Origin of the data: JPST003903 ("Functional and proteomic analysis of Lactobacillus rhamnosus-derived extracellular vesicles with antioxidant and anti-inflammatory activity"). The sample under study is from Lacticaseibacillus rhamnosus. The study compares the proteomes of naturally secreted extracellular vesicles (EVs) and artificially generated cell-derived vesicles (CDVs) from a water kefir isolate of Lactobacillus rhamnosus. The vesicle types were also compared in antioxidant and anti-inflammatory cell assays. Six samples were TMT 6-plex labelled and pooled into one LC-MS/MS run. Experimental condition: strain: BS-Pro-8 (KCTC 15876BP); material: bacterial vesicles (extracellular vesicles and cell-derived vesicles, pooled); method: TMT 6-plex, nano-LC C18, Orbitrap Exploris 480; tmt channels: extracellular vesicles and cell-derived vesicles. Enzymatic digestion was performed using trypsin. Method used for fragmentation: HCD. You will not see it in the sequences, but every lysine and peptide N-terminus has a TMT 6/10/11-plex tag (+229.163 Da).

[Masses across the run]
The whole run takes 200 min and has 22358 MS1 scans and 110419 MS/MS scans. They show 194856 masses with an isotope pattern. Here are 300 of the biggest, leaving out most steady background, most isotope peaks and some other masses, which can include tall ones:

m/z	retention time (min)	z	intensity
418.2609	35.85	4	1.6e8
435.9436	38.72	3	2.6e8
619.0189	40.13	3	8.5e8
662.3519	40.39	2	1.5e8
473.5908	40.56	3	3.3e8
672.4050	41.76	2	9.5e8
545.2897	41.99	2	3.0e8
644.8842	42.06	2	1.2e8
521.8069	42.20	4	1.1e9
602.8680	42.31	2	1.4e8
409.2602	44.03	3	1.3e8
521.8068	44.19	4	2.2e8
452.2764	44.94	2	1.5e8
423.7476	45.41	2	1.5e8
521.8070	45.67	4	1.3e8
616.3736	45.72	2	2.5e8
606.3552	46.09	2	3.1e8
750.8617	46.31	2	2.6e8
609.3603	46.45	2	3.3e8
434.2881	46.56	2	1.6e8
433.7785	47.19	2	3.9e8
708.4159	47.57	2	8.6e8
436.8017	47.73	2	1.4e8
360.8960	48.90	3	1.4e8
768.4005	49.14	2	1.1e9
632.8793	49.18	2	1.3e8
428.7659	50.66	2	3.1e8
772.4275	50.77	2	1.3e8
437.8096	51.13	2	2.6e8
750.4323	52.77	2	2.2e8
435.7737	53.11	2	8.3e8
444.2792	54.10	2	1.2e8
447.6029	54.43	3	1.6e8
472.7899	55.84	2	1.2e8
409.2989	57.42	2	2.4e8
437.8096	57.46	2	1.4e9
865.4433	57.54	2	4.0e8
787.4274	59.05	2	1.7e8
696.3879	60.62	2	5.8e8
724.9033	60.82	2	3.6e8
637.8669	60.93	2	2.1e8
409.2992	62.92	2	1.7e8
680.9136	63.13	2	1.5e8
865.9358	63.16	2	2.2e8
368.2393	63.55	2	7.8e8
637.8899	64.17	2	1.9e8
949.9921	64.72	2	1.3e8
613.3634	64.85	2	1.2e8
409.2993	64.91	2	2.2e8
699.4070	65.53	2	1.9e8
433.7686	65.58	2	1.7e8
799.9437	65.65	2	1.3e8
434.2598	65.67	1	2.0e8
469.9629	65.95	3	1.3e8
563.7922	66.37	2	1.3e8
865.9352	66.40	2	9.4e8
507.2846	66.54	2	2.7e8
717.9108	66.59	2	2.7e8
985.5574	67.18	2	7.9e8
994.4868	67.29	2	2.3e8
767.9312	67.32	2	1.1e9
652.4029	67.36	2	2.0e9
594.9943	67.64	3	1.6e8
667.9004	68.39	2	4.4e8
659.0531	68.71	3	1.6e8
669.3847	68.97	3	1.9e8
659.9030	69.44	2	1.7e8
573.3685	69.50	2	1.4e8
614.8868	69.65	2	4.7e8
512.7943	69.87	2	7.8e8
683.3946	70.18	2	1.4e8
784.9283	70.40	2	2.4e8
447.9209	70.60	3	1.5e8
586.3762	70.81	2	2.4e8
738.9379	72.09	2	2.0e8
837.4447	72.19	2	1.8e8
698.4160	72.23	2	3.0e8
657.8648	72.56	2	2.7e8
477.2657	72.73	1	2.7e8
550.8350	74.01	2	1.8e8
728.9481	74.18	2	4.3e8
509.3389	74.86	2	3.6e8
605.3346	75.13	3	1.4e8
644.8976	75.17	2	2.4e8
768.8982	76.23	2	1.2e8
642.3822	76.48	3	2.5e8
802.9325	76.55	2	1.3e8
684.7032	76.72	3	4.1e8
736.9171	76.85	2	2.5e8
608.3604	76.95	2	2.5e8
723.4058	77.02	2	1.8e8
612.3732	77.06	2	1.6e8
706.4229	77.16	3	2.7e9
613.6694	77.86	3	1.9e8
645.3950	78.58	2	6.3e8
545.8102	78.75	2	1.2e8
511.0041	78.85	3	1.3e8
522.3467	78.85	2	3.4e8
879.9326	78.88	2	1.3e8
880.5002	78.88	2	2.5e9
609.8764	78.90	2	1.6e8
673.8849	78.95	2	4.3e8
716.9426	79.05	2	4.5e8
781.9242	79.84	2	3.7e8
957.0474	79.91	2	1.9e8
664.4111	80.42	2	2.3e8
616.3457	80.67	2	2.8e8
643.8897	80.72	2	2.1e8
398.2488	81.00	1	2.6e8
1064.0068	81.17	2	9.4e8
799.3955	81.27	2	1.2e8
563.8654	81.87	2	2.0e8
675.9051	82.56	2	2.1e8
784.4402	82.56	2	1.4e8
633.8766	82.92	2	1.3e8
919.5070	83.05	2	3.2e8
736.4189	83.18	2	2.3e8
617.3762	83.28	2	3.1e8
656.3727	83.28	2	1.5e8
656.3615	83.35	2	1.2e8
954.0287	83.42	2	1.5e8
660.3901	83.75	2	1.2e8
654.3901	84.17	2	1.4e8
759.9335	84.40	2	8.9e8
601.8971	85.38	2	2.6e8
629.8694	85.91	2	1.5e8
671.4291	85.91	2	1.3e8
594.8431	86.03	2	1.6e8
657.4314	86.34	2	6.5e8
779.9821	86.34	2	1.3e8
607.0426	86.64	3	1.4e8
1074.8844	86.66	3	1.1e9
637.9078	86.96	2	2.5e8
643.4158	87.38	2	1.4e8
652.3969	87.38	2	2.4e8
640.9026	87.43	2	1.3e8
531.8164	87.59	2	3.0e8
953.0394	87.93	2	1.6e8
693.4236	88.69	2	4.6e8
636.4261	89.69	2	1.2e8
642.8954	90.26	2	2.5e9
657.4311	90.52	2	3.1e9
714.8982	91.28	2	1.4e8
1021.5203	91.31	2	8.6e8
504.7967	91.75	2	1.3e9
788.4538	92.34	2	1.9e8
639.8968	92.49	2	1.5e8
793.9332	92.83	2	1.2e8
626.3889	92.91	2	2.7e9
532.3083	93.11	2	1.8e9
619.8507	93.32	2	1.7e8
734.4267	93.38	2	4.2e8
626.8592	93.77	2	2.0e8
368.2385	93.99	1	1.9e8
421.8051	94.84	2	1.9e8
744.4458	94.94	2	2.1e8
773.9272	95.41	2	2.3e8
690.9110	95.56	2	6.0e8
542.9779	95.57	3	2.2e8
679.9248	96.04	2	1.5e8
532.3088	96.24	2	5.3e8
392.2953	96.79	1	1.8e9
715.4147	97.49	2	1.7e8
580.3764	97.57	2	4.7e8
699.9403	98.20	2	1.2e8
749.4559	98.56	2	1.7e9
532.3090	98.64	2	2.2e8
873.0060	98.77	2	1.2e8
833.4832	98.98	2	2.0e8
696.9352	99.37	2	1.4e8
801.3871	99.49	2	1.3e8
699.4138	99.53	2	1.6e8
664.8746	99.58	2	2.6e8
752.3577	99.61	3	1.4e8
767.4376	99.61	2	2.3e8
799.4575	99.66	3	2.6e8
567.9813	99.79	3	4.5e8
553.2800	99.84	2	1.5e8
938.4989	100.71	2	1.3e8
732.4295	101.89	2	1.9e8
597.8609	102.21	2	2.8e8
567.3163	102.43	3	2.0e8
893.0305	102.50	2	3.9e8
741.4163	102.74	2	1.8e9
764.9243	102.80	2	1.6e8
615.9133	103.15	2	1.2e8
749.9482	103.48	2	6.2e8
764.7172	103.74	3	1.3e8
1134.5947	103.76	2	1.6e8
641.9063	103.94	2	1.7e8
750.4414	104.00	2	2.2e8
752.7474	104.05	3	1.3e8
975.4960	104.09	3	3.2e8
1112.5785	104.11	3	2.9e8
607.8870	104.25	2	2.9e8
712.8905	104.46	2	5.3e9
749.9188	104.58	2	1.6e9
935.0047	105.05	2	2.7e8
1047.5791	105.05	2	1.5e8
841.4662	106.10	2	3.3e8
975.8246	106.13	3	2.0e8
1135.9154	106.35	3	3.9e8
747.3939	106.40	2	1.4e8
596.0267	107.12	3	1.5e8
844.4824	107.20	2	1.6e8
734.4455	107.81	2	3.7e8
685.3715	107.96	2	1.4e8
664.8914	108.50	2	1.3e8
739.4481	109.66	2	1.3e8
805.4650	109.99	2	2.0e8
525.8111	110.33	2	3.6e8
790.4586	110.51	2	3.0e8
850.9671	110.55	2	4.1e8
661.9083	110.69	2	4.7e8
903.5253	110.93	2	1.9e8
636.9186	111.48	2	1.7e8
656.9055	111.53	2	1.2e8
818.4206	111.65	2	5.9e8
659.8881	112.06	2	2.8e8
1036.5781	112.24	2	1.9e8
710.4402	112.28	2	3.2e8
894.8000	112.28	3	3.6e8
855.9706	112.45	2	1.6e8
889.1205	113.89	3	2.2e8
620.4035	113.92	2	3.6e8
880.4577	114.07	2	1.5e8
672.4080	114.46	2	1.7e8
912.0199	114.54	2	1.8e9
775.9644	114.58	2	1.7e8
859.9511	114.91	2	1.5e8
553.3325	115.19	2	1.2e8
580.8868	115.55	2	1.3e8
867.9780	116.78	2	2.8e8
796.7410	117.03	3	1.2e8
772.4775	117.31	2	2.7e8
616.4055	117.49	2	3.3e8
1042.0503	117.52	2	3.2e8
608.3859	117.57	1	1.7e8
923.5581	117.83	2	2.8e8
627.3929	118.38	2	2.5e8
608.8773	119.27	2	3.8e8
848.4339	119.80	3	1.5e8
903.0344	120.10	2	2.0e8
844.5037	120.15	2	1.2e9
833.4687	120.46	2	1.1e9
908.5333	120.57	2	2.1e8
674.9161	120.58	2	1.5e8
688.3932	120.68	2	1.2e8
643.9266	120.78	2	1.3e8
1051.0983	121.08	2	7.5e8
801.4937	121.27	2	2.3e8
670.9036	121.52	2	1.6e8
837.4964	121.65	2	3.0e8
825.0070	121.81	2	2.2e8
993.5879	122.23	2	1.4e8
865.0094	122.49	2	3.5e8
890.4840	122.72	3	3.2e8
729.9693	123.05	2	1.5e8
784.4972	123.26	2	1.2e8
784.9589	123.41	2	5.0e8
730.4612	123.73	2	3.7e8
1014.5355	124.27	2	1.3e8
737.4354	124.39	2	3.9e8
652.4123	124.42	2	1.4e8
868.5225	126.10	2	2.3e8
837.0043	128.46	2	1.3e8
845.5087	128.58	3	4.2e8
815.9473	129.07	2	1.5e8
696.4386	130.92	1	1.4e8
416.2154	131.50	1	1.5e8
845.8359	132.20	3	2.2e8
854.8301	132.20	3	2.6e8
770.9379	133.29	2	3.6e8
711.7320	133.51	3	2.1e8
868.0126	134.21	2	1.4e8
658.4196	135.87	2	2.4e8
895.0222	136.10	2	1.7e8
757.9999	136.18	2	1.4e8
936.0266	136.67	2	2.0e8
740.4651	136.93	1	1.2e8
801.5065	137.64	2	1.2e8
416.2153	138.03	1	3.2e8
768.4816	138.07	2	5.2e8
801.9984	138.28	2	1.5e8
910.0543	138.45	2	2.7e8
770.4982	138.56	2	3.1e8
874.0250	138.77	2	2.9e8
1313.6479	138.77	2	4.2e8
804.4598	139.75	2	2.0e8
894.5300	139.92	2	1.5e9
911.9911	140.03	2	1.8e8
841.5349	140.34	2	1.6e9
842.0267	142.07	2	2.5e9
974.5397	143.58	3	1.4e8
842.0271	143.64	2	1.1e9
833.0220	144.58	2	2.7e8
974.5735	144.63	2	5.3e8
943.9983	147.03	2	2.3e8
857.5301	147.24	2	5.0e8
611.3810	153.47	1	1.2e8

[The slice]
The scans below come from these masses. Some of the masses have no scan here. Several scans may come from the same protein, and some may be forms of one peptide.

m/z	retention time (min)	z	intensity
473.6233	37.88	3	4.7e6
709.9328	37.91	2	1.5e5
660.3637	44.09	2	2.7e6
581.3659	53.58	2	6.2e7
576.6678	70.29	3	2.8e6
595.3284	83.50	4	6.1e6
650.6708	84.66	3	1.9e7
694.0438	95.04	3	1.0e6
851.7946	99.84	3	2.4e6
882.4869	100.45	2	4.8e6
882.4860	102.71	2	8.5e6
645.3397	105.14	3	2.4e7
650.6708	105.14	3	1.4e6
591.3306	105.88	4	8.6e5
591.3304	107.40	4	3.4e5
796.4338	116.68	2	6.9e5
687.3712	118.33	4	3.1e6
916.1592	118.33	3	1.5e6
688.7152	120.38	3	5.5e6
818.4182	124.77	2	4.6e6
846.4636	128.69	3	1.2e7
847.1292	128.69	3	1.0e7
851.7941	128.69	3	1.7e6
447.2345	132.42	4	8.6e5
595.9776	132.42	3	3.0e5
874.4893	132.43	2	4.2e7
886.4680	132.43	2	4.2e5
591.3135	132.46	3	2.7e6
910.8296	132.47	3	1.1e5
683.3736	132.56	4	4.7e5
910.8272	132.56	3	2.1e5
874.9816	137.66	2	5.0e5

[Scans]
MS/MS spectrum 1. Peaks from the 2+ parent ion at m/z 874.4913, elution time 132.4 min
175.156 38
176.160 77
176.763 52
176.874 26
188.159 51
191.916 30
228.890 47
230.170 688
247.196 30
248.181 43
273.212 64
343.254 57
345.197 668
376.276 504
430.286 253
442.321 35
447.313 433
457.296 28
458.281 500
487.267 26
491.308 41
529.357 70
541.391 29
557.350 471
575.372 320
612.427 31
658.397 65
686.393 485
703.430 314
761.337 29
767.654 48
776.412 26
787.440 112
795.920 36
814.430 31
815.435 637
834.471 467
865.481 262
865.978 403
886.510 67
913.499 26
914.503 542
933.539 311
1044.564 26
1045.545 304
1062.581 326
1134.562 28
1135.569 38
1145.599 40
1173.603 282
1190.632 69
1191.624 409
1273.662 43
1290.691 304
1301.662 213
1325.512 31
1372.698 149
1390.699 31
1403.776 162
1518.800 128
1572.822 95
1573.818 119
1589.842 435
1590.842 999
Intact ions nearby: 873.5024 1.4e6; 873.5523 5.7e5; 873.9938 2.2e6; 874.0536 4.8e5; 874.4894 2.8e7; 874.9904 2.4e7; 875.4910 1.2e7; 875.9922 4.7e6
Possible peptides:
- DIVEEVMQQAK	very high
Explained peaks: cleaved tag = 230.170, b1 = 345.197, b5 = 815.435, b6 = 914.503, y1 = 376.276, b2 = 458.281, b4 = 686.393, b3 = 557.350, y5 = 834.471, y2 = 447.313, y8 = 1191.624, precursor-NH3^2 = 865.978, y7 = 1062.581, y3 = 575.372, y4 = 703.430, y6 = 933.539, b7 = 1045.545, y9 = 1290.691, b8 = 1173.603, precursor-H2O^2 = 865.481, a2 = 430.286, b9 = 1301.662, y10 = 1403.776, b10 = 1372.698, a5 = 787.440, a3 = 529.357, a6 = 886.510, a4 = 658.397, y9-NH3 = 1273.662, y7-H2O = 1044.564

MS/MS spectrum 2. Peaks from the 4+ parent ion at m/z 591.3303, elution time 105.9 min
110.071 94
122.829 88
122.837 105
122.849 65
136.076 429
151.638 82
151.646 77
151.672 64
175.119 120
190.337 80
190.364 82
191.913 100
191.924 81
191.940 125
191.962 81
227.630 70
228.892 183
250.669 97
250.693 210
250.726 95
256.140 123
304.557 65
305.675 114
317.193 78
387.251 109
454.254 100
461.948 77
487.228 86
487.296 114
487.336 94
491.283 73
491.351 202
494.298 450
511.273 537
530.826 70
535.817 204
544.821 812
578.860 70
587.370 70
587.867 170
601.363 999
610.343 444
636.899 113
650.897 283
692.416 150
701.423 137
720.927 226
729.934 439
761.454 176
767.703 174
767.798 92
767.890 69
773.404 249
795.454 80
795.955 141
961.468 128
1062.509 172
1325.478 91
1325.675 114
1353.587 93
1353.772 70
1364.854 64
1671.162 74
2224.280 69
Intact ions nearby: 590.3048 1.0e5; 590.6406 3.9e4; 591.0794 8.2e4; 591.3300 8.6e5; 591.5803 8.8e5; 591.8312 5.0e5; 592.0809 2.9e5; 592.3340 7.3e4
Possible peptides:
- AKDVDTLVTGMYVGHAAR	very high
Explained peaks: b7^2 = 601.363, b6^2 = 544.821, y5 = 511.273, b5^2 = 494.298, y6 = 610.343, b10^2 = 729.934, Y immonium = 136.076, b8^2 = 650.897, y7 = 773.404, b10-H2O^2 = 720.927, b6-H2O^2 = 535.817, y10 = 1062.509, b9-H2O^2 = 692.416, b11^2 isotope = 795.955, b9^2 = 701.423, y9 = 961.468, y5^2 = 256.140, y1 = 175.119, y6^2 = 305.675, b3^2 = 387.251, y4 = 454.254, H immonium = 110.071, b11^2 = 795.454, y3 = 317.193, y4^2 = 227.630

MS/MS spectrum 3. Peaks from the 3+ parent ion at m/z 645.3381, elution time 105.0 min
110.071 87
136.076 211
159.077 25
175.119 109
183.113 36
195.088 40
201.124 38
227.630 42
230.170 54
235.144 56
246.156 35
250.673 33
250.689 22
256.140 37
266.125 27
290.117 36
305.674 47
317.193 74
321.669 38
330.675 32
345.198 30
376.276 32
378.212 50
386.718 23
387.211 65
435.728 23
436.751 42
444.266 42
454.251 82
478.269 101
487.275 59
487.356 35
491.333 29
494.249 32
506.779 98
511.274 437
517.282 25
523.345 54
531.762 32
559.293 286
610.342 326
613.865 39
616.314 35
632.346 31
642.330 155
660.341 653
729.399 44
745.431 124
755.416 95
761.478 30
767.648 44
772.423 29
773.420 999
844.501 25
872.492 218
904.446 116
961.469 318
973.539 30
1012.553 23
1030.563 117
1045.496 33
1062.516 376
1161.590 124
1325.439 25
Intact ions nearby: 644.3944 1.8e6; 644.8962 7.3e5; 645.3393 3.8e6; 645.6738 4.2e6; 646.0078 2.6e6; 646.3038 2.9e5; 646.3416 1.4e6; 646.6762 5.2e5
Relative to scan 2, this peptide measures about 428.30 Da lighter. Shared peaks include that scan's y4, y4^2, y5, y5^2, y6, y6^2, y9 and y10.
Possible peptides:
- DVDTLVTGMYVGHAAR	very high
Explained peaks: b5 = 773.420, b4 = 660.341, y5 = 511.274, y10 = 1062.516, y6 = 610.342, y9 = 961.469, b3 = 559.293, b6 = 872.492, Y immonium = 136.076, b4-H2O = 642.330, a5 = 745.431, b8 = 1030.563, y8 = 904.446, y1 = 175.119, b5-H2O = 755.416, H immonium = 110.071, y4 = 454.251, y3 = 317.193, cleaved tag = 230.170, y6^2 = 305.674, y4^2 = 227.630, b2 = 444.266, internal GH = 195.088, internal VT = 201.124, y5^2 = 256.140, internal TGM = 290.117, internal VT-H2O = 183.113, y2 = 246.156, y10-NH3 = 1045.496, y5-NH3 = 494.249, y10^2 = 531.762, a4 = 632.346, b1 = 345.198, b7 = 973.539, internal GHA = 266.125, a6 = 844.501, internal TG = 159.077, b8-H2O = 1012.553

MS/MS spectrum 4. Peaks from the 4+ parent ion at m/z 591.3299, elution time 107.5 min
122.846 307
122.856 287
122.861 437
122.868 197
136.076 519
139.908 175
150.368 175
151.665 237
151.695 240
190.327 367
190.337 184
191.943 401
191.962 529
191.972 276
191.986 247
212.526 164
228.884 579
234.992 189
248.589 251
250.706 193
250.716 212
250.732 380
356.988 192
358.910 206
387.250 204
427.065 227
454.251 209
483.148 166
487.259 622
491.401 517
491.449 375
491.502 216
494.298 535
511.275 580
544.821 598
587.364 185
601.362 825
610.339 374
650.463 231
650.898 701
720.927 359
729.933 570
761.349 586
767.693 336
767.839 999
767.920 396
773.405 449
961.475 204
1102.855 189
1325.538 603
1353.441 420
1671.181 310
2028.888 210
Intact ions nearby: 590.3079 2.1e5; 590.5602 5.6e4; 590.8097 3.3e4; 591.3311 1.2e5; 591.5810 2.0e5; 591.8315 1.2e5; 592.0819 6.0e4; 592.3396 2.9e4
Same precursor as scan 2, but 2 min later. Recurring here: scan 2's b7^2, b8^2, b10^2, y4, y5, y6, y7 and y9.
Possible peptides:
- AKDVDTLVTGMYVGHAAR	very high
Explained peaks: b7^2 = 601.362, b8^2 = 650.898, b6^2 = 544.821, y5 = 511.275, b10^2 = 729.933, b5^2 = 494.298, Y immonium = 136.076, y7 = 773.405, y6 = 610.339, b10-H2O^2 = 720.927, y4 = 454.251, y9 = 961.475, b3^2 = 387.250

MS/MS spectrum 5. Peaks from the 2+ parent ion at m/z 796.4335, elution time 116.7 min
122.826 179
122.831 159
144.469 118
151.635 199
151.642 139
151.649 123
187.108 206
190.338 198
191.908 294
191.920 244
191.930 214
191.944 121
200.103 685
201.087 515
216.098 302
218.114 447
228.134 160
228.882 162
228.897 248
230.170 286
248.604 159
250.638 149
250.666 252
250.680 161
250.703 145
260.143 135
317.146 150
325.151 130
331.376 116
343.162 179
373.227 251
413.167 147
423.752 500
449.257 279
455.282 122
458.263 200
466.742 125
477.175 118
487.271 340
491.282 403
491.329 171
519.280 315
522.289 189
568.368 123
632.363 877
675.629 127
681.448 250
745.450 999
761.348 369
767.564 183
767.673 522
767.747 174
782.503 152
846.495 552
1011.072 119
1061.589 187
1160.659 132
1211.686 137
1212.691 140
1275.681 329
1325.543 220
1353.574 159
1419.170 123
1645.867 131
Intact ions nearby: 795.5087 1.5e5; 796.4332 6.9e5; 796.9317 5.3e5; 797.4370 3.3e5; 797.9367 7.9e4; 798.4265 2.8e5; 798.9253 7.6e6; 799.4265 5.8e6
Possible peptides:
- M[+15.9949]AALLTSQVDVQA	very high
Explained peaks: b5 = 745.450, b4 = 632.363, y2-H2O = 200.103, b6 = 846.495, y2-NH3 = 201.087, y2 = 218.114, a3 = 491.282, b10 = 1275.681, b3 = 519.280, cleaved tag = 230.170, b5-CH4SO = 681.448, b8 = 1061.589, internal QVD = 343.162, b6-CH4SO = 782.503, internal TSQ = 317.146, b10-CH4SO isotope = 1212.691, b10-CH4SO = 1211.686, b9 = 1160.659, b4-CH4SO = 568.368, b3-CH4SO = 455.282

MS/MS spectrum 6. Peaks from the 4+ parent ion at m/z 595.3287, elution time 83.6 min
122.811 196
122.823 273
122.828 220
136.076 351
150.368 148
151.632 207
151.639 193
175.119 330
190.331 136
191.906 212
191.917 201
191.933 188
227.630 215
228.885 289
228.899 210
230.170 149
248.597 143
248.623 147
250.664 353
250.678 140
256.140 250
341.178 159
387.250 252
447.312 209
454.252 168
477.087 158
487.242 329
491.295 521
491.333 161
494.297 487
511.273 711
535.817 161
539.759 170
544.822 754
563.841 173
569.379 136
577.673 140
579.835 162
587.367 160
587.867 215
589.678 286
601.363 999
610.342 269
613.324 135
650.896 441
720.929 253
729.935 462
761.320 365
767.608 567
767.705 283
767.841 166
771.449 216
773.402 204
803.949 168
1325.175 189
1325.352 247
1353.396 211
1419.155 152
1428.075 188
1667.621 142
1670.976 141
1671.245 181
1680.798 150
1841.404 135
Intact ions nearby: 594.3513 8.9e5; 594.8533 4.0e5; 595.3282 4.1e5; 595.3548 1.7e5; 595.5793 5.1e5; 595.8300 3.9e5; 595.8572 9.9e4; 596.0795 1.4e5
Relative to scan 2, the neutral mass is about 15.99 Da heavier. Shared peaks include that scan's b10^2, y1, y4, y4^2, y5, y5^2, y6 and y7.
Possible peptides:
- AKDVDTLVTGM[+15.9949]YVGHAAR	very high
Explained peaks: b7^2 = 601.363, b6^2 = 544.822, y5 = 511.273, b5^2 = 494.297, b10^2 = 729.935, b8^2 = 650.896, Y immonium = 136.076, y1 = 175.119, y6 = 610.342, b10-H2O^2 = 720.929, b3^2 = 387.250, y5^2 = 256.140, y4^2 = 227.630, y7 = 773.402, y10^2 = 539.759, y4 = 454.252, b6-H2O^2 = 535.817, cleaved tag = 230.170

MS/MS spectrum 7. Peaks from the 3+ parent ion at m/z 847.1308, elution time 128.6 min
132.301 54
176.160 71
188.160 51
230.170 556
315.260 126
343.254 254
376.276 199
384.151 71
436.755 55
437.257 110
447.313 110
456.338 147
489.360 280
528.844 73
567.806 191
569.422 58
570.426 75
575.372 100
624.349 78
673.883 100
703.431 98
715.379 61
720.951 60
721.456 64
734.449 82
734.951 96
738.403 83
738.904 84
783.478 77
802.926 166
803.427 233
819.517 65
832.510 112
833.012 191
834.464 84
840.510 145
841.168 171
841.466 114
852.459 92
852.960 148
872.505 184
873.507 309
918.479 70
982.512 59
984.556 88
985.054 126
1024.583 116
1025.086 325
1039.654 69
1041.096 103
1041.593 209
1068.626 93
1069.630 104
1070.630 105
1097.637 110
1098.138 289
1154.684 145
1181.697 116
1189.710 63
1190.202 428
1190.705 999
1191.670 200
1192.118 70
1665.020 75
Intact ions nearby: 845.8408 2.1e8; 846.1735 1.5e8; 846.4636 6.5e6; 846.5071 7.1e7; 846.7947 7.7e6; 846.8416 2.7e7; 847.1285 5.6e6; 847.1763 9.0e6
Possible peptides:
- EESSKDIVEEVMQQAK via the M+2 peak	high
Explained peaks: cleaved tag = 230.170, b10^2 isotope = 803.427, y1 = 376.276, b6^2 = 567.806, b10^2 = 802.926, b11^2 isotope = 852.960, y2 = 447.313, b8^2 = 673.883, y3 = 575.372, y4 = 703.431, b11^2 = 852.459, b9^2 isotope = 738.904, y5 = 834.464, b9^2 = 738.403, b7^2 = 624.349

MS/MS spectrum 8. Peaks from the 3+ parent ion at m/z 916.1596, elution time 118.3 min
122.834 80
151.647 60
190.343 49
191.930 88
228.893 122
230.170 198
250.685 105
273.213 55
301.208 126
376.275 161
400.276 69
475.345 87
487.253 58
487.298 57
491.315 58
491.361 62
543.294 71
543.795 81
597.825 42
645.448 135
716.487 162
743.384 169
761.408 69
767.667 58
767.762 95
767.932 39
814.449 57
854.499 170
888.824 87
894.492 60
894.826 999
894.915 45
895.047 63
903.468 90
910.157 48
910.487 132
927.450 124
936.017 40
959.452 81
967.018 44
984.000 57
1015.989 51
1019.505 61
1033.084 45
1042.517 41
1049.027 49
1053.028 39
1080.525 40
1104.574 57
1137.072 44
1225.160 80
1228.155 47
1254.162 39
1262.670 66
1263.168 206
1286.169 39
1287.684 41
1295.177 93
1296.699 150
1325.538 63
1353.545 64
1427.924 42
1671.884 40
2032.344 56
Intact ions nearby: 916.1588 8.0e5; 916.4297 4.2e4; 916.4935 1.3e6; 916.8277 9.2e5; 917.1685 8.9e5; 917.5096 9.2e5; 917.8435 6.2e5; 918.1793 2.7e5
Possible peptides:
- AVLEGDRDHGSFM[+15.9949]AGEIAGLVK	very high
Explained peaks: precursor-CH4SO^3 = 894.826, cleaved tag = 230.170, y5 = 716.487, y1 = 376.275, y4 = 645.448, precursor-NH3^3 = 910.487, b1 = 301.208, y2 = 475.345, b16^2 = 959.452, b8^2 isotope = 543.795, b8^2 = 543.294, b2 = 400.276, b6 = 814.449, a1 = 273.213, b17^2 = 1015.989, precursor-H2O^3 = 910.157, y16^2 = 967.018, b18-H2O^2 = 1042.517, y18^2 = 1053.028

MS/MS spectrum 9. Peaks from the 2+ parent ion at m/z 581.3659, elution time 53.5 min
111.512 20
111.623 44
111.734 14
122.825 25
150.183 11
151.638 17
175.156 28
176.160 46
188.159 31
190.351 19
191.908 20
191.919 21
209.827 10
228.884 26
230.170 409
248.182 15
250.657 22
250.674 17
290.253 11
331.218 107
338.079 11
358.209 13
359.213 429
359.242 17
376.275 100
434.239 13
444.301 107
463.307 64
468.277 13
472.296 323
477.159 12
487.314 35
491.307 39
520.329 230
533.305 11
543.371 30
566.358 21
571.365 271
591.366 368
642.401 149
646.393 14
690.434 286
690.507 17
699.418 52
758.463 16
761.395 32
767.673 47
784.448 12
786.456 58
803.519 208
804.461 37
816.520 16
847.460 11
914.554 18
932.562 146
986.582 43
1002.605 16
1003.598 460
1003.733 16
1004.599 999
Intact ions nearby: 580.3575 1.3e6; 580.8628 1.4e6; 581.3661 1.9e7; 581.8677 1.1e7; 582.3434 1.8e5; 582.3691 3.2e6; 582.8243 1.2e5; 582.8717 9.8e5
Possible peptides:
- EIVAGSK	very high
Explained peaks: b1 = 359.213, cleaved tag = 230.170, y4 = 591.366, b2 = 472.296, y5 = 690.434, b3 = 571.365, y3 = 520.329, y6 = 803.519, b4 = 642.401, a2 = 444.301, a1 = 331.218, y1 = 376.275, y2 = 463.307, b6 = 786.456, b5 = 699.418, a3 = 543.371, a6 = 758.463

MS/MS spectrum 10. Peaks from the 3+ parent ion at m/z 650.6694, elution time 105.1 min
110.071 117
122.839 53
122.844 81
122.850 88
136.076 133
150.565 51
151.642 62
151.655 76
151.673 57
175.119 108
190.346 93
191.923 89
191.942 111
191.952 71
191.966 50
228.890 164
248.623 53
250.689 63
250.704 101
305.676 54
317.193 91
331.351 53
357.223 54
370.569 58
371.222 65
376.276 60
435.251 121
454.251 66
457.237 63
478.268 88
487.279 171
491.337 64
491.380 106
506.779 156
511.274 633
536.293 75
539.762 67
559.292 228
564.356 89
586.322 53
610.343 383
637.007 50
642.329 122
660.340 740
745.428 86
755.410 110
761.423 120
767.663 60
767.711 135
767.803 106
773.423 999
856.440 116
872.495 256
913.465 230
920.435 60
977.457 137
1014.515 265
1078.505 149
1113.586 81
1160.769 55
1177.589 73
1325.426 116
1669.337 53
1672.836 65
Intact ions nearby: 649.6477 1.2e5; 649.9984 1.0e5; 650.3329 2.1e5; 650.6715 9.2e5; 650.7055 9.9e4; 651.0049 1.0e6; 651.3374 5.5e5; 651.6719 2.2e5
Relative to scan 3, this peptide measures about 15.99 Da heavier. Recurring here: that scan's b5, b6, y1, y3, y4, y5, y6 and y6^2. Shifted by that mass, divided by the ion's charge: scan 3's y8 to 920.435, y9 to 977.457, y10 to 1078.505, y10^2 to 539.762.
Possible peptides:
- DVDTLVTGM[+15.9949]YVGHAAR	very high
Explained peaks: b5 = 773.423, b4 = 660.340, y5 = 511.274, y6 = 610.343, y10-CH4SO = 1014.515, b6 = 872.495, y9-CH4SO = 913.465, b3 = 559.292, y10 = 1078.505, y9 = 977.457, Y immonium = 136.076, b4-H2O = 642.329, H immonium = 110.071, y8-CH4SO = 856.440, b5-H2O = 755.410, y1 = 175.119, y3 = 317.193, a5 = 745.428, y11-CH4SO = 1113.586, b9 = 1177.589, y10^2 = 539.762, y4 = 454.251, y8 = 920.435, y6^2 = 305.676

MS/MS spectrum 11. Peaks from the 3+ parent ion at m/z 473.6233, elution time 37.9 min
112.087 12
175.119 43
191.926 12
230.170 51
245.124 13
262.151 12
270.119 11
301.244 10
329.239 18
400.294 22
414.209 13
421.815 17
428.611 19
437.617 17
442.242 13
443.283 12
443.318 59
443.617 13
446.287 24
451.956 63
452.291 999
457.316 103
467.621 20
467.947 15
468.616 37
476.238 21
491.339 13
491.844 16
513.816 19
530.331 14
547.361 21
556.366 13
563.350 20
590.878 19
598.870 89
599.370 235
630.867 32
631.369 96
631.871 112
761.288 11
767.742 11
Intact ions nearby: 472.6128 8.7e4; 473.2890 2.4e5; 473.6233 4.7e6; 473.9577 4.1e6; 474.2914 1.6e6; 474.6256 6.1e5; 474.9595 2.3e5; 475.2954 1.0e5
Possible peptides:
- VLKNPM[+15.9949]SR	high
Explained peaks: precursor-CH4SO^3 = 452.291, b4^2 = 457.316, cleaved tag = 230.170, y1 = 175.119, b3^2 = 400.294, precursor-H2O^3 = 467.621, b1 = 329.239, precursor-NH3^3 = 467.947, y2-NH3 = 245.124, y4-CH4SO = 442.242, R-NH3 immonium = 112.087, y2 = 262.151, a1 = 301.244

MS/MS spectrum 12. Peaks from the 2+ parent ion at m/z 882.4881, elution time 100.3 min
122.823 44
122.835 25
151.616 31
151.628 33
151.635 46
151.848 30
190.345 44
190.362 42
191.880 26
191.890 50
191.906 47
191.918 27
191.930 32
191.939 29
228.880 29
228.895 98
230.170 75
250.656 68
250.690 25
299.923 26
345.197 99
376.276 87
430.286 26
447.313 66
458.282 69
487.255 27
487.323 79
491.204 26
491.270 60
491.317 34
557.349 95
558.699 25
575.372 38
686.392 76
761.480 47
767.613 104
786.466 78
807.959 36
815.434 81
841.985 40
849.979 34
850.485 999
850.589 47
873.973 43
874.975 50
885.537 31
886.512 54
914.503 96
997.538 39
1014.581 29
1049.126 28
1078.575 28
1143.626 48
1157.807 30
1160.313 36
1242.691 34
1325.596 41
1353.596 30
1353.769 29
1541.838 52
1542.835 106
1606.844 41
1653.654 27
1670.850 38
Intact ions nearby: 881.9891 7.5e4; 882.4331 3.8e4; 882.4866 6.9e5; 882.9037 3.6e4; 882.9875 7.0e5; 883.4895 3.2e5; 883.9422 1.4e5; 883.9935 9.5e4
Compared with scan 1, the neutral mass is about 15.99 Da heavier. Shared peaks include scan 1's b2, b3, b4, b5, b6, y1, y2 and y3. Shifted by that mass: that scan's y7 to 1078.575.
Possible peptides:
- DIVEEVM[+15.9949]QQAK	very high
Explained peaks: precursor-CH4SO^2 = 850.485, b1 = 345.197, b6 = 914.503, b3 = 557.349, y1 = 376.276, b5 = 815.434, y5-CH4SO = 786.466, b4 = 686.392, cleaved tag = 230.170, b2 = 458.282, y2 = 447.313, a6 = 886.512, y8-CH4SO = 1143.626, precursor-NH3^2 = 873.973, b7-CH4SO = 997.538, y3 = 575.372, y9-CH4SO = 1242.691, y6-CH4SO = 885.537, y7-CH4SO = 1014.581, y7 = 1078.575, a2 = 430.286

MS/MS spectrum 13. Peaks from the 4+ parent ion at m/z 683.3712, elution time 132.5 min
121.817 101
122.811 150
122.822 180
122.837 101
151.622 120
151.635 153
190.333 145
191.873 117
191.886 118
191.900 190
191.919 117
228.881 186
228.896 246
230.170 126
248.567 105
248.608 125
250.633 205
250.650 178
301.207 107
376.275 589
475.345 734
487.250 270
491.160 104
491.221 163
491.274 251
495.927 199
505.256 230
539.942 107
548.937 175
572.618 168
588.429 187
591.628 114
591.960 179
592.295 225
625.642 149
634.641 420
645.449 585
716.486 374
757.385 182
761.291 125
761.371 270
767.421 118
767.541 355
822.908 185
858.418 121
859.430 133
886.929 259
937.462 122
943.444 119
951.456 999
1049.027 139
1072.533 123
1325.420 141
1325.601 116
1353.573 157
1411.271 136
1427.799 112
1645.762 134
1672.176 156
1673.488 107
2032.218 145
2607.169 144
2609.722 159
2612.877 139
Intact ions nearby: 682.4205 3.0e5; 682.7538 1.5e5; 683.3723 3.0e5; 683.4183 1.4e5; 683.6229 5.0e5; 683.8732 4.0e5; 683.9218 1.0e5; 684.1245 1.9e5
Compared with scan 8, the neutral mass is about 16.00 Da lighter. Recurring here: that scan's b1, y1, y2, y4 and y5. Shifted by that mass, divided by the ion's charge: that scan's b16^2 to 951.456.
Possible peptides:
- AVLEGDRDHGSFMAGEIAGLVK	very high
Explained peaks: b16^2 = 951.456, y2 = 475.345, y1 = 376.275, y4 = 645.449, b16^3 = 634.641, y5 = 716.486, b15^2 = 886.929, b12^3 = 505.256, b15^3 2nd isotope = 592.295, y3 = 588.429, b13^2 = 822.908, b12^2 = 757.385, b15^3 isotope = 591.960, b13^3 = 548.937, b14^3 = 572.618, cleaved tag = 230.170, b14^2 = 858.418, b15^3 = 591.628, b1 = 301.207

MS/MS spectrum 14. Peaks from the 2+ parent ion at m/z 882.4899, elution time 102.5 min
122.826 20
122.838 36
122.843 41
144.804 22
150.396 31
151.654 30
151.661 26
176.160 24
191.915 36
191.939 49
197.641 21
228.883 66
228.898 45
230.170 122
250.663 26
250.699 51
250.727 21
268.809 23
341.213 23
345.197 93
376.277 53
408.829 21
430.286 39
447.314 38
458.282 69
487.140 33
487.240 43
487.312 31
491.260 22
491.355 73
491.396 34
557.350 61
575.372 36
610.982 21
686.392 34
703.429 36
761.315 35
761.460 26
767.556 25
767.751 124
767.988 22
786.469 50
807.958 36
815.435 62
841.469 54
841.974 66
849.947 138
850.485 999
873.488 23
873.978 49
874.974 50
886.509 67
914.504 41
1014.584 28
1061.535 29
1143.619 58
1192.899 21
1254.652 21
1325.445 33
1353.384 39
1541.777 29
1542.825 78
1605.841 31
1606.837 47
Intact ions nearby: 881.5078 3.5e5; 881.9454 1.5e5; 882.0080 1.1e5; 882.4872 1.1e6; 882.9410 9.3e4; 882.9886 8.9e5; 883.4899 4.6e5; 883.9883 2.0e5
The same precursor as scan 12, but 2 min later. Shared peaks include scan 12's b2, b3, b4, b5, b6, y1, y2 and y3.
Possible peptides:
- DIVEEVM[+15.9949]QQAK	very high
Explained peaks: precursor-CH4SO^2 = 850.485, cleaved tag = 230.170, b1 = 345.197, b2 = 458.282, a6 = 886.509, b5 = 815.435, b3 = 557.350, y8-CH4SO = 1143.619, y1 = 376.277, y5-CH4SO = 786.469, precursor-NH3^2 = 873.978, b6 = 914.504, a2 = 430.286, y2 = 447.314, y3 = 575.372, y4 = 703.429, b4 = 686.392, b7 = 1061.535, y7-CH4SO = 1014.584, precursor-H2O^2 = 873.488

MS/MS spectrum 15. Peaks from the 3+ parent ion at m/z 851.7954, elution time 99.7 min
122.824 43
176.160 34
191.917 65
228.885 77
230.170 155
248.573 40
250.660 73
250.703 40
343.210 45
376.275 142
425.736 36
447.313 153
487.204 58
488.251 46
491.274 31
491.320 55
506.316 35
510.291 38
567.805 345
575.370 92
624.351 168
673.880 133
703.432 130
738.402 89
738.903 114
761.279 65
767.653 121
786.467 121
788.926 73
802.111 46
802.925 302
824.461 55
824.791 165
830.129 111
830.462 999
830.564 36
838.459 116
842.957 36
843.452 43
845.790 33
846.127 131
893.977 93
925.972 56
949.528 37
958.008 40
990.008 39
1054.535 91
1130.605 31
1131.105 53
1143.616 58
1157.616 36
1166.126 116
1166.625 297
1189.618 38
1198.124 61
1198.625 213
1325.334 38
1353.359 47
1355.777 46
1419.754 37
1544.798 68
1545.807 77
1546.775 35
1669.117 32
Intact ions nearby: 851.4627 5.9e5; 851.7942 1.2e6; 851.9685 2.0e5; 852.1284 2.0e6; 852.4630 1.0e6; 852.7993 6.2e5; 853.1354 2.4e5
Relative to scan 14, the neutral mass is about 789.40 Da heavier. Recurring here: scan 14's y1, y2, y3 and y4.
Possible peptides:
- EESSKDIVEEVM[+15.9949]QQAK	very high
Explained peaks: precursor-CH4SO^3 = 830.462, b6^2 = 567.805, b10^2 = 802.925, b7^2 = 624.351, cleaved tag = 230.170, y2 = 447.313, y1 = 376.275, b8^2 = 673.880, precursor-NH3^3 = 846.127, y4 = 703.432, y5-CH4SO = 786.467, b9^2 isotope = 738.903, y3 = 575.370, b9^2 = 738.402, y8-CH4SO = 1143.616, b12^2 = 925.972, b2 = 488.251, y10-CH4SO = 1355.777, b11-H2O^2 = 843.452, b13^2 = 990.008, b5^2 = 510.291, y8-H2O = 1189.618, y10 = 1419.754, y6 = 949.528, y5^2 = 425.736, precursor-H2O^3 = 845.790

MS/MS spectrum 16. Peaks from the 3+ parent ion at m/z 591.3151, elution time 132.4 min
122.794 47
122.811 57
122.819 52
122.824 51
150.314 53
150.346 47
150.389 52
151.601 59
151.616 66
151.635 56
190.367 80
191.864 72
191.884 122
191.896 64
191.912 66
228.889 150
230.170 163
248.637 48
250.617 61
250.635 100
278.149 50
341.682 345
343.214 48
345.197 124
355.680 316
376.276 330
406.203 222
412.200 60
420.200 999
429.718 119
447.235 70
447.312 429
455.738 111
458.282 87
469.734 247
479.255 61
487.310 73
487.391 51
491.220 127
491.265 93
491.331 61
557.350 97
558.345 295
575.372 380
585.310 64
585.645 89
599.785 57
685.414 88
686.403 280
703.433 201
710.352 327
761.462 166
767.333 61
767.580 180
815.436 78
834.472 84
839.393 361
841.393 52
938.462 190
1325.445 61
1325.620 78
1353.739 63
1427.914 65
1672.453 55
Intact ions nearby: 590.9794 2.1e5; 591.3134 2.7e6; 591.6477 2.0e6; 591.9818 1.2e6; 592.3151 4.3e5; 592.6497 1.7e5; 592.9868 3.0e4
Compared with scan 1, this peptide measures about 23.96 Da heavier. Shared peaks include scan 1's b1, b2, b3, y1, y2, y3, y4 and y5. Moved by the same mass: that scan's b4 to 710.352, b5 to 839.393, b6 to 938.462, b9 to 1325.620.
Possible peptides:
- DIVEEVMQQAK and an aluminium ion in place of three protons (+23.958 Da), position not fixed by the fragments	high
Explained peaks: y2 = 447.312, y3 = 575.372, b5 = 839.393, y1 = 376.276, b4 = 710.352, y3-NH3 = 558.345, y4-NH3 = 686.403, y4 = 703.433, b6 = 938.462, cleaved tag = 230.170, b1 = 345.197, b3 = 557.350, precursor-H2O^3 isotope = 585.645, b2 = 458.282, y5 = 834.472, b9 = 1325.620, precursor-H2O^3 = 585.310, y8-NH3^2 = 599.785

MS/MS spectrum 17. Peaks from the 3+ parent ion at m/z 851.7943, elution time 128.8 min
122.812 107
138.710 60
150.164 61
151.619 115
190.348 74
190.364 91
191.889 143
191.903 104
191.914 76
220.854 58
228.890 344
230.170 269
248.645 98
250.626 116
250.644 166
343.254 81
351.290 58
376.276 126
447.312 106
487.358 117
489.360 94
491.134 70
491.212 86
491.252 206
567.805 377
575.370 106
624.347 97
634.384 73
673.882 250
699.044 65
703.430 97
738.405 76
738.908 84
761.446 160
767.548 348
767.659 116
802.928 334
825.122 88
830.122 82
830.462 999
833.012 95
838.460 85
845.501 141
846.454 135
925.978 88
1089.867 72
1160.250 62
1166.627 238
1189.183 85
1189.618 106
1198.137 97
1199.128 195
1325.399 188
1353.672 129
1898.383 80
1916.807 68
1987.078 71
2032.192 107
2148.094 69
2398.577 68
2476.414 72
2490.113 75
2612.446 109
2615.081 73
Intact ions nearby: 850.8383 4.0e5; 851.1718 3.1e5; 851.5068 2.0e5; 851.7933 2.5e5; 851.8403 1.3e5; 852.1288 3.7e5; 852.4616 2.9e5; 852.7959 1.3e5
The same precursor as scan 15, but 29 min later. Recurring here: that scan's b8^2, b9^2, b10^2, b12^2, y1, y2, y3 and y4.
Possible peptides:
- EESSKDIVEEVM[+15.9949]QQAK	very high
Explained peaks: precursor-CH4SO^3 = 830.462, b6^2 = 567.805, b10^2 = 802.928, cleaved tag = 230.170, b8^2 = 673.882, y1 = 376.276, y3 = 575.370, y2 = 447.312, y8-H2O = 1189.618, b7^2 = 624.347, y4 = 703.430, b12^2 = 925.978, b9^2 isotope = 738.908, b9^2 = 738.405

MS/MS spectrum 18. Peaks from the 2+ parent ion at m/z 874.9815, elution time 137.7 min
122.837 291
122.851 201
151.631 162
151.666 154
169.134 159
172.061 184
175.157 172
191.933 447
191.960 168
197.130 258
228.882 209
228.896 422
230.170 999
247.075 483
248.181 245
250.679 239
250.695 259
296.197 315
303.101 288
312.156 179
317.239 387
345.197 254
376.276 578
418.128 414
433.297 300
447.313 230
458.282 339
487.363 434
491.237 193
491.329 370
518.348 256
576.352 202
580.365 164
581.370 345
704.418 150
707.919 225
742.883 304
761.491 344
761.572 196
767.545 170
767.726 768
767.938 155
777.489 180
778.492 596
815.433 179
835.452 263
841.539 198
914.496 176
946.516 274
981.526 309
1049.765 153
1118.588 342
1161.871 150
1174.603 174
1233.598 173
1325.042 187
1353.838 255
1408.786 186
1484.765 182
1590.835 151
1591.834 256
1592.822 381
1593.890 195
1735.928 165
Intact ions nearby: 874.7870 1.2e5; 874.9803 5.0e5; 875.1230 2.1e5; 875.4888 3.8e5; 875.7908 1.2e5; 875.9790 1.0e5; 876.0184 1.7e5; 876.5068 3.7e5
Against scan 1, this peptide measures about 0.98 Da heavier. Recurring here: that scan's b1, b2, b5, b6, y1 and y2. Moved by the same mass: scan 1's y3 to 576.352, y4 to 704.418, y5 to 835.452.
Possible peptides:
- DIVEEVMQQ[+0.9840]AK	moderate
- DIVEEVMQ[+0.9840]QAK	very low
Explained peaks (top candidate): cleaved tag = 230.170, y1 = 376.276, b2 = 458.282, y5 = 835.452, b1 = 345.197, y2 = 447.313, y3 = 576.352, b5 = 815.433, b6 = 914.496, y8-H2O = 1174.603, y4 = 704.418

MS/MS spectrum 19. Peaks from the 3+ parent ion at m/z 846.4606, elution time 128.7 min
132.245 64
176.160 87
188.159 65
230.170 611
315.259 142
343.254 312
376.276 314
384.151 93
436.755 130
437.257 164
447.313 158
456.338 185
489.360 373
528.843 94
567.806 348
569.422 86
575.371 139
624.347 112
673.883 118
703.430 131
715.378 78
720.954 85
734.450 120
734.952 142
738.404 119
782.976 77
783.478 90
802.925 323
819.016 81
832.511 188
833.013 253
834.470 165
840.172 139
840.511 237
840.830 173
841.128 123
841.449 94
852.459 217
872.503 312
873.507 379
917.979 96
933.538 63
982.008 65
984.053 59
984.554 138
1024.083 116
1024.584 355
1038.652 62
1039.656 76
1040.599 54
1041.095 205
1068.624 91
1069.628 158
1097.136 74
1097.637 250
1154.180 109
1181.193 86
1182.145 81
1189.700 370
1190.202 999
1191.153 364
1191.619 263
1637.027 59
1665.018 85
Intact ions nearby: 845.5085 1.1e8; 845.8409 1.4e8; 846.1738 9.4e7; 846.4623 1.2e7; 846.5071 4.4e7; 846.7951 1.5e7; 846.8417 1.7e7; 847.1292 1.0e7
Compared with scan 17, the neutral mass is about 16.00 Da lighter. Recurring here: that scan's b7^2, b8^2, b9^2, b10^2, y1, y2, y3 and y4. Shifted by that mass, divided by the ion's charge: scan 17's b12^2 to 917.979.
Possible peptides:
- EESSKDIVEEVMQQAK	very high
Explained peaks: cleaved tag = 230.170, b6^2 = 567.806, b10^2 = 802.925, y1 = 376.276, y8 = 1191.619, b11^2 = 852.459, y5 = 834.470, y2 = 447.313, y3 = 575.371, y4 = 703.430, b9^2 = 738.404, b8^2 = 673.883, b7^2 = 624.347, b12^2 = 917.979, b13^2 = 982.008, y6 = 933.538

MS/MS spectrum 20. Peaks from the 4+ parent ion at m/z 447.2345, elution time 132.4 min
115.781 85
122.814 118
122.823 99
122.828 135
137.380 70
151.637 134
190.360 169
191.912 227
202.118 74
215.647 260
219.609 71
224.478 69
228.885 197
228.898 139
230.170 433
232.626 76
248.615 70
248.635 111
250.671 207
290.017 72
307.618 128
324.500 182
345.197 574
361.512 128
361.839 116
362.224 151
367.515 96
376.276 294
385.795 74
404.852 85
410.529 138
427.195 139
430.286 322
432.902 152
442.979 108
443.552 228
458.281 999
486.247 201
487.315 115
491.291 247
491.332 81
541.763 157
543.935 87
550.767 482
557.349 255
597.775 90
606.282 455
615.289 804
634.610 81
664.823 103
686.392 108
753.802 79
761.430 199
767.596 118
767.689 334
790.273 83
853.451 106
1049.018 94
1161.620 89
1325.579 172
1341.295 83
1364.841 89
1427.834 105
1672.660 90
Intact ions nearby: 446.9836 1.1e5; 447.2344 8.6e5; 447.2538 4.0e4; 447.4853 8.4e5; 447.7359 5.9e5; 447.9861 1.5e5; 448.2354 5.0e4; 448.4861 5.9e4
Compared with scan 1, the neutral mass is about 37.94 Da heavier. Recurring here: that scan's b1, b2, b3, b4 and y1.
Possible peptides:
- DIVEEVMQQAK with a calcium ion in place of two protons (+37.947 Da) (unlocalised)	high
Explained peaks: b2 = 458.281, y8^2 = 615.289, b1 = 345.197, y7^2 = 550.767, y8-H2O^2 = 606.282, cleaved tag = 230.170, a2 = 430.286, y1 = 376.276, y2-NH3^2 = 215.647, b3 = 557.349, y7-H2O^2 = 541.763, precursor-NH3^4 = 442.979, b4 = 686.392, y9^2 = 664.823

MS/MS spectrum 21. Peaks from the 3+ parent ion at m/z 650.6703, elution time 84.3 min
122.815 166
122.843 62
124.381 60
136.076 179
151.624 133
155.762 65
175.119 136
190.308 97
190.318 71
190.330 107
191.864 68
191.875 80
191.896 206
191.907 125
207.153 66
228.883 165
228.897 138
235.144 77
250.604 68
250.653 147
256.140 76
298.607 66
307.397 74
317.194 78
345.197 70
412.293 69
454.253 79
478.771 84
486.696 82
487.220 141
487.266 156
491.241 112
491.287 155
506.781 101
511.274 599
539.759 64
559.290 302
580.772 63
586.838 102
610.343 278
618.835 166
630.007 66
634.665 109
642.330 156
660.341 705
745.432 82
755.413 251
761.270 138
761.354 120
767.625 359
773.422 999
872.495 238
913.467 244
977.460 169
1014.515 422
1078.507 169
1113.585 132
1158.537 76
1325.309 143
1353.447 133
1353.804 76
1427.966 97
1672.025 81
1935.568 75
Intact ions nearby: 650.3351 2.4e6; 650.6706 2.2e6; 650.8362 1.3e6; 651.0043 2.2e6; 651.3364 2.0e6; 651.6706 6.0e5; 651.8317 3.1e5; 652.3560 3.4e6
The same precursor as scan 10, but 21 min earlier. Shared peaks include that scan's y1, y3, y4, y5, y6, y9, y10 and y10^2.
Possible peptides:
- DVDTLVTGM[+15.9949]YVGHAAR	very high
Explained peaks: b5 = 773.422, b4 = 660.341, y5 = 511.274, y10-CH4SO = 1014.515, b3 = 559.290, y6 = 610.343, b5-H2O = 755.413, y9-CH4SO = 913.467, b6 = 872.495, Y immonium = 136.076, y10 = 1078.507, y9 = 977.460, b4-H2O = 642.330, y1 = 175.119, y11-CH4SO = 1113.585, a5 = 745.432, y4 = 454.253, y3 = 317.194, y5^2 = 256.140, b1 = 345.197, y10^2 = 539.759, y11-NH3^2 = 580.772

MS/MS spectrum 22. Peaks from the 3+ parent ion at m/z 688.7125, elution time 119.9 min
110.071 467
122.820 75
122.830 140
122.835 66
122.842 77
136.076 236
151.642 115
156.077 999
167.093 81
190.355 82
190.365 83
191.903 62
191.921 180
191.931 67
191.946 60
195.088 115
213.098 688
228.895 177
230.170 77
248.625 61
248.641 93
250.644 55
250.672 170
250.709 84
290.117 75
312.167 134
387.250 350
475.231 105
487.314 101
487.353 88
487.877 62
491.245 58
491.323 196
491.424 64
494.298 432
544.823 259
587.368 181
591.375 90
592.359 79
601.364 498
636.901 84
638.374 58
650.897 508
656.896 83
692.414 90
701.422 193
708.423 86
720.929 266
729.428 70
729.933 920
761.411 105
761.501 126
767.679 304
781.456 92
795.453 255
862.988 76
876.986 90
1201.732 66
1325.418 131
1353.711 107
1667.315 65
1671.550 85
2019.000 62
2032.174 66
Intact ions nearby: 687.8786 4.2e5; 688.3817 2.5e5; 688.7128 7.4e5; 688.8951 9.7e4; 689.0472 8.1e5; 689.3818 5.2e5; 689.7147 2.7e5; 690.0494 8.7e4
Against scan 4, this peptide measures about 298.17 Da lighter. Recurring here: scan 4's b3^2, b5^2, b6^2, b7^2, b8^2 and b10^2. Shifted by that mass: scan 4's y4 to 156.077 (y1 here), y5 to 213.098 (y2 here), y6 to 312.167 (y3 here), y7 to 475.231 (y4 here).
Possible peptides:
- AKDVDTLVTGMYVGH	very high
Explained peaks: y1 = 156.077, b10^2 = 729.933, y2 = 213.098, b8^2 = 650.897, b7^2 = 601.364, H immonium = 110.071, b5^2 = 494.298, b3^2 = 387.250, b10-H2O^2 = 720.929, b6^2 = 544.823, b11^2 = 795.453, Y immonium = 136.076, b9^2 = 701.422, y3 = 312.167, y2-H2O = 195.088, y4 = 475.231, b12^2 = 876.986, b9-H2O^2 = 692.414, b7-H2O^2 = 592.359, cleaved tag = 230.170, internal TGM = 290.117, b7 = 1201.732

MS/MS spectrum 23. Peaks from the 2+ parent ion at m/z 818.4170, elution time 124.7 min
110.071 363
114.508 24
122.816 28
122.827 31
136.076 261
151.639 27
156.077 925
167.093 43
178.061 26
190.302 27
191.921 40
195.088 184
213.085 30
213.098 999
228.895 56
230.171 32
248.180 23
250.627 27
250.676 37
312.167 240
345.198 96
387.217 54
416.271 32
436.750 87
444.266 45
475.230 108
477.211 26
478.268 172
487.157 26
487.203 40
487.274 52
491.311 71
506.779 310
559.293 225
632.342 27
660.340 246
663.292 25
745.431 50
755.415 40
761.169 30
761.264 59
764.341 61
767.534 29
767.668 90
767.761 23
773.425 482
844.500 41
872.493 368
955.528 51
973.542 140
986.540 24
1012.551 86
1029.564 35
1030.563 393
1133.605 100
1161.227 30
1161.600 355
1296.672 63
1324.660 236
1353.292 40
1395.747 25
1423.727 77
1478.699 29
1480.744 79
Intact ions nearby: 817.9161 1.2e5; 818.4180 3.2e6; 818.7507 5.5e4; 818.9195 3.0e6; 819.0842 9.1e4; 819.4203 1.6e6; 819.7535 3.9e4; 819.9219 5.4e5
Against scan 3, the neutral mass is about 298.17 Da lighter. Shared peaks include that scan's b1, b2, b3, b4, b5, b6, b7 and b8. Shifted by that mass: that scan's y4 to 156.077 (y1 here), y5 to 213.098 (y2 here), y6 to 312.167 (y3 here), y9 to 663.292 (y6 here), y10 to 764.341 (y7 here).
Possible peptides:
- DVDTLVTGMYVGH	very high
Explained peaks: y2 = 213.098, y1 = 156.077, b5 = 773.425, b8 = 1030.563, b6 = 872.493, H immonium = 110.071, b9 = 1161.600, Y immonium = 136.076, b4 = 660.340, y3 = 312.167, b10 = 1324.660, b3 = 559.293, y2-H2O = 195.088, b7 = 973.542, y4 = 475.230, a9 = 1133.605, b1 = 345.198, b8-H2O = 1012.551, b12 = 1480.744, b11 = 1423.727, a10 = 1296.672, y7 = 764.341, b7-H2O = 955.528, a5 = 745.431, b2 = 444.266, a6 = 844.500, b5-H2O = 755.415, cleaved tag = 230.171, a2 = 416.271, a4 = 632.342, y6 = 663.292, a11 = 1395.747

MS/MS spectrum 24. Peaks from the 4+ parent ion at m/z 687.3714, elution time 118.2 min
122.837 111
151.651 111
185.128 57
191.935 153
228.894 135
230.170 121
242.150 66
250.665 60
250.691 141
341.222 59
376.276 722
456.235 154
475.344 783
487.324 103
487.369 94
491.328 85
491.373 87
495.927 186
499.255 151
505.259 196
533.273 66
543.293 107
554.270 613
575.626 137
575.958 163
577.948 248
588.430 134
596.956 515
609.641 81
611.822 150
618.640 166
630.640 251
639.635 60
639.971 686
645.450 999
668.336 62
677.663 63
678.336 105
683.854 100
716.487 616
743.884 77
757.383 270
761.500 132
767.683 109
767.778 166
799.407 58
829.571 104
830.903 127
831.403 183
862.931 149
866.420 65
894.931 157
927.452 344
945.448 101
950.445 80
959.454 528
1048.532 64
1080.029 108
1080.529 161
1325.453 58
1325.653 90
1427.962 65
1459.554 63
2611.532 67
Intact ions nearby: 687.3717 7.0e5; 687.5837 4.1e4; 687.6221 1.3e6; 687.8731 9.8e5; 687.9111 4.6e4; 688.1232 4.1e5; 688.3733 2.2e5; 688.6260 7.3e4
The same neutral mass as scan 8, in a different charge state and at about the same time. Recurring here: that scan's b8^2, b16^2, y1, y2, y4 and y5.
Possible peptides:
- AVLEGDRDHGSFM[+15.9949]AGEIAGLVK	very high
Explained peaks: y4 = 645.450, y2 = 475.344, y1 = 376.276, b16^3 = 639.971, y5 = 716.487, b13^3 = 554.270, b16^2 = 959.454, b15^3 = 596.956, b12^2 = 757.383, b14^3 = 577.948, b12^3 = 505.259, b13^2 isotope = 831.403, b19^2 isotope = 1080.529, b15^2 = 894.931, b11^3 = 456.235, b9^2 = 611.822, y3 = 588.430, b13^2 = 830.903, cleaved tag = 230.170, b19^2 = 1080.029, b8^2 = 543.293, y6 = 829.571, b11^2 = 683.854, b16-H2O^2 = 950.445, internal IAG = 242.150, b14^2 = 866.420, b17^3 = 677.663, internal IA = 185.128

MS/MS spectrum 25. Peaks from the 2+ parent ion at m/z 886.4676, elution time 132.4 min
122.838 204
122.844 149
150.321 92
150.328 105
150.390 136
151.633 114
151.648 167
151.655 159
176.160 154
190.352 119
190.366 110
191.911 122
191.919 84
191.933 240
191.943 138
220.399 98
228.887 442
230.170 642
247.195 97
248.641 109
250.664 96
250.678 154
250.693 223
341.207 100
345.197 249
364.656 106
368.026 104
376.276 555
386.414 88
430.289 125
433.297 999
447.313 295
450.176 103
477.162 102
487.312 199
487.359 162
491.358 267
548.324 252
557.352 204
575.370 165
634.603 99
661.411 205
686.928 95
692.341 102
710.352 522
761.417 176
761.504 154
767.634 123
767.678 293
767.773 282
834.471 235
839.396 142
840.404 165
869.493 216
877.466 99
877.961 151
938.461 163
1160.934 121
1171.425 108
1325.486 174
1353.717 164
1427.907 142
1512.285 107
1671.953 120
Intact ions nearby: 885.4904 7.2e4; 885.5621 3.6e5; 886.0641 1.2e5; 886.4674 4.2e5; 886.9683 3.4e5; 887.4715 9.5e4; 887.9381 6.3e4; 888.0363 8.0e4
Same neutral mass as scan 16, in a different charge state and at about the same time. Recurring here: that scan's b3, b4, b5, b6, y1, y2, y3 and y5.
Possible peptides:
- DIVEEVMQQAK plus an aluminium ion in place of three protons (+23.958 Da), site not determined	high
Explained peaks: cleaved tag = 230.170, y1 = 376.276, b4 = 710.352, y2 = 447.313, b1 = 345.197, y5 = 834.471, b3 = 557.352, y3 = 575.370, b6 = 938.461, precursor-NH3^2 = 877.961, b5 = 839.396, a2 = 430.289, b4-H2O = 692.341, precursor-H2O^2 = 877.466

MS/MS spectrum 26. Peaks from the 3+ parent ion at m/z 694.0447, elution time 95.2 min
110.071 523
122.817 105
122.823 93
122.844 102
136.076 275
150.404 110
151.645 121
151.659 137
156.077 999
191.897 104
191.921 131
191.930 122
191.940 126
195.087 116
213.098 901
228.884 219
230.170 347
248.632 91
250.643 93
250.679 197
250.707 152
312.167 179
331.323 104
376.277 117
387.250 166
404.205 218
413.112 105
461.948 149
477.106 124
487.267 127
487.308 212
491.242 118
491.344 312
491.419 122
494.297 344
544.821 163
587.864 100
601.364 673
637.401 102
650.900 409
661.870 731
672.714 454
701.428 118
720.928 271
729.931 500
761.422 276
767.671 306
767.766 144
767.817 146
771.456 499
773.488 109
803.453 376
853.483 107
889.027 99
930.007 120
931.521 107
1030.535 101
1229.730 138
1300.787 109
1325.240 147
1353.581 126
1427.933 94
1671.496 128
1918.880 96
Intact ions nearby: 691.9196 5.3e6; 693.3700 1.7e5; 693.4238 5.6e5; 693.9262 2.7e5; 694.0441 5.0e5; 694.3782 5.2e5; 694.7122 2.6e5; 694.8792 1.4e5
Against scan 22, the neutral mass is about 16.00 Da heavier. Recurring here: scan 22's b6^2, b7^2, b8^2, b9^2, b10^2, y1, y2 and y3. Shifted by that mass, divided by the ion's charge: that scan's b11^2 to 803.453.
Possible peptides:
- AKDVDTLVTGM[+15.9949]YVGH	very high
Explained peaks: y1 = 156.077, y2 = 213.098, b7^2 = 601.364, H immonium = 110.071, b10^2 = 729.931, precursor-CH4SO^3 = 672.714, b8^2 = 650.900, b11^2 = 803.453, cleaved tag = 230.170, b5^2 = 494.297, Y immonium = 136.076, b10-H2O^2 = 720.928, y3 = 312.167, b3^2 = 387.250, b6^2 = 544.821, b9^2 = 701.428, y2-H2O = 195.087, b3 = 773.488, b8 = 1300.787

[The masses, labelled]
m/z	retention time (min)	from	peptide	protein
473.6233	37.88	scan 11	VLKNPM[+15.9949]SR	Probable nitronate monooxygenase (A0A171J788)
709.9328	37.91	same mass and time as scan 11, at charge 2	VLKNPM[+15.9949]SR	Probable nitronate monooxygenase (A0A171J788)
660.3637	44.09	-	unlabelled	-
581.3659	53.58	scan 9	EIVAGSK	Probable nitronate monooxygenase (A0A171J788)
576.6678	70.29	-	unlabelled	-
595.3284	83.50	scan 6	AKDVDTLVTGM[+15.9949]YVGHAAR	Probable nitronate monooxygenase (A0A171J788)
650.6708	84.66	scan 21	DVDTLVTGM[+15.9949]YVGHAAR	Probable nitronate monooxygenase (A0A171J788)
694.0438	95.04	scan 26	AKDVDTLVTGM[+15.9949]YVGH	Probable nitronate monooxygenase (A0A171J788)
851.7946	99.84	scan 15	EESSKDIVEEVM[+15.9949]QQAK	Probable nitronate monooxygenase (A0A171J788)
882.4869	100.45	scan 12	DIVEEVM[+15.9949]QQAK	Probable nitronate monooxygenase (A0A171J788)
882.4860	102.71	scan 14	DIVEEVM[+15.9949]QQAK	Probable nitronate monooxygenase (A0A171J788)
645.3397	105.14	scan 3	DVDTLVTGMYVGHAAR	Probable nitronate monooxygenase (A0A171J788)
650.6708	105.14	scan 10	DVDTLVTGM[+15.9949]YVGHAAR	Probable nitronate monooxygenase (A0A171J788)
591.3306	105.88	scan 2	AKDVDTLVTGMYVGHAAR	Probable nitronate monooxygenase (A0A171J788)
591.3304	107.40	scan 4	AKDVDTLVTGMYVGHAAR	Probable nitronate monooxygenase (A0A171J788)
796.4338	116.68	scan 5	M[+15.9949]AALLTSQVDVQA	Probable nitronate monooxygenase (A0A171J788)
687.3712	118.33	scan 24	AVLEGDRDHGSFM[+15.9949]AGEIAGLVK	Probable nitronate monooxygenase (A0A171J788)
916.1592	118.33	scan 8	AVLEGDRDHGSFM[+15.9949]AGEIAGLVK	Probable nitronate monooxygenase (A0A171J788)
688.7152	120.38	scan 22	AKDVDTLVTGMYVGH	Probable nitronate monooxygenase (A0A171J788)
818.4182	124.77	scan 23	DVDTLVTGMYVGH	Probable nitronate monooxygenase (A0A171J788)
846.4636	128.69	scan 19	EESSKDIVEEVMQQAK	Probable nitronate monooxygenase (A0A171J788)
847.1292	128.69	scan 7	EESSKDIVEEVMQQAK via the M+2 peak	Probable nitronate monooxygenase (A0A171J788)
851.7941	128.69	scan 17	EESSKDIVEEVM[+15.9949]QQAK	Probable nitronate monooxygenase (A0A171J788)
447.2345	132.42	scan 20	DIVEEVMQQAK, carrying a calcium ion in place of two protons (+37.947 Da) at an undetermined site	Probable nitronate monooxygenase (A0A171J788)
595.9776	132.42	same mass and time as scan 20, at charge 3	DIVEEVMQQAK with a calcium ion in place of two protons (+37.947 Da); the site is not settled	Probable nitronate monooxygenase (A0A171J788)
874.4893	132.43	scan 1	DIVEEVMQQAK	Probable nitronate monooxygenase (A0A171J788)
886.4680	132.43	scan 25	DIVEEVMQQAK with an aluminium ion in place of three protons (+23.958 Da) (unlocalised)	Probable nitronate monooxygenase (A0A171J788)
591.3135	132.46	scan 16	DIVEEVMQQAK + an aluminium ion in place of three protons (+23.958 Da) (site open)	Probable nitronate monooxygenase (A0A171J788)
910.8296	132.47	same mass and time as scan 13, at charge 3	AVLEGDRDHGSFMAGEIAGLVK	Probable nitronate monooxygenase (A0A171J788)
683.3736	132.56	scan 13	AVLEGDRDHGSFMAGEIAGLVK	Probable nitronate monooxygenase (A0A171J788)
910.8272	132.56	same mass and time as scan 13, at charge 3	AVLEGDRDHGSFMAGEIAGLVK	Probable nitronate monooxygenase (A0A171J788)
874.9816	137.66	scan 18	DIVEEVMQQ[+0.9840]AK (site uncertain)	Probable nitronate monooxygenase (A0A171J788)

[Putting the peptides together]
- Scans 1, 2, 3, 4, 5, 6, 7, 8, 9, 10, 11, 12, 13, 14, 15, 16, 17, 18, 19, 20, 21, 22, 23, 24, 25 and 26: 10 peptides of Probable nitronate monooxygenase (BWR10_10110, A0A171J788). These scans cover residues 212-237, 268-289 and 291-326 of its 326 residues.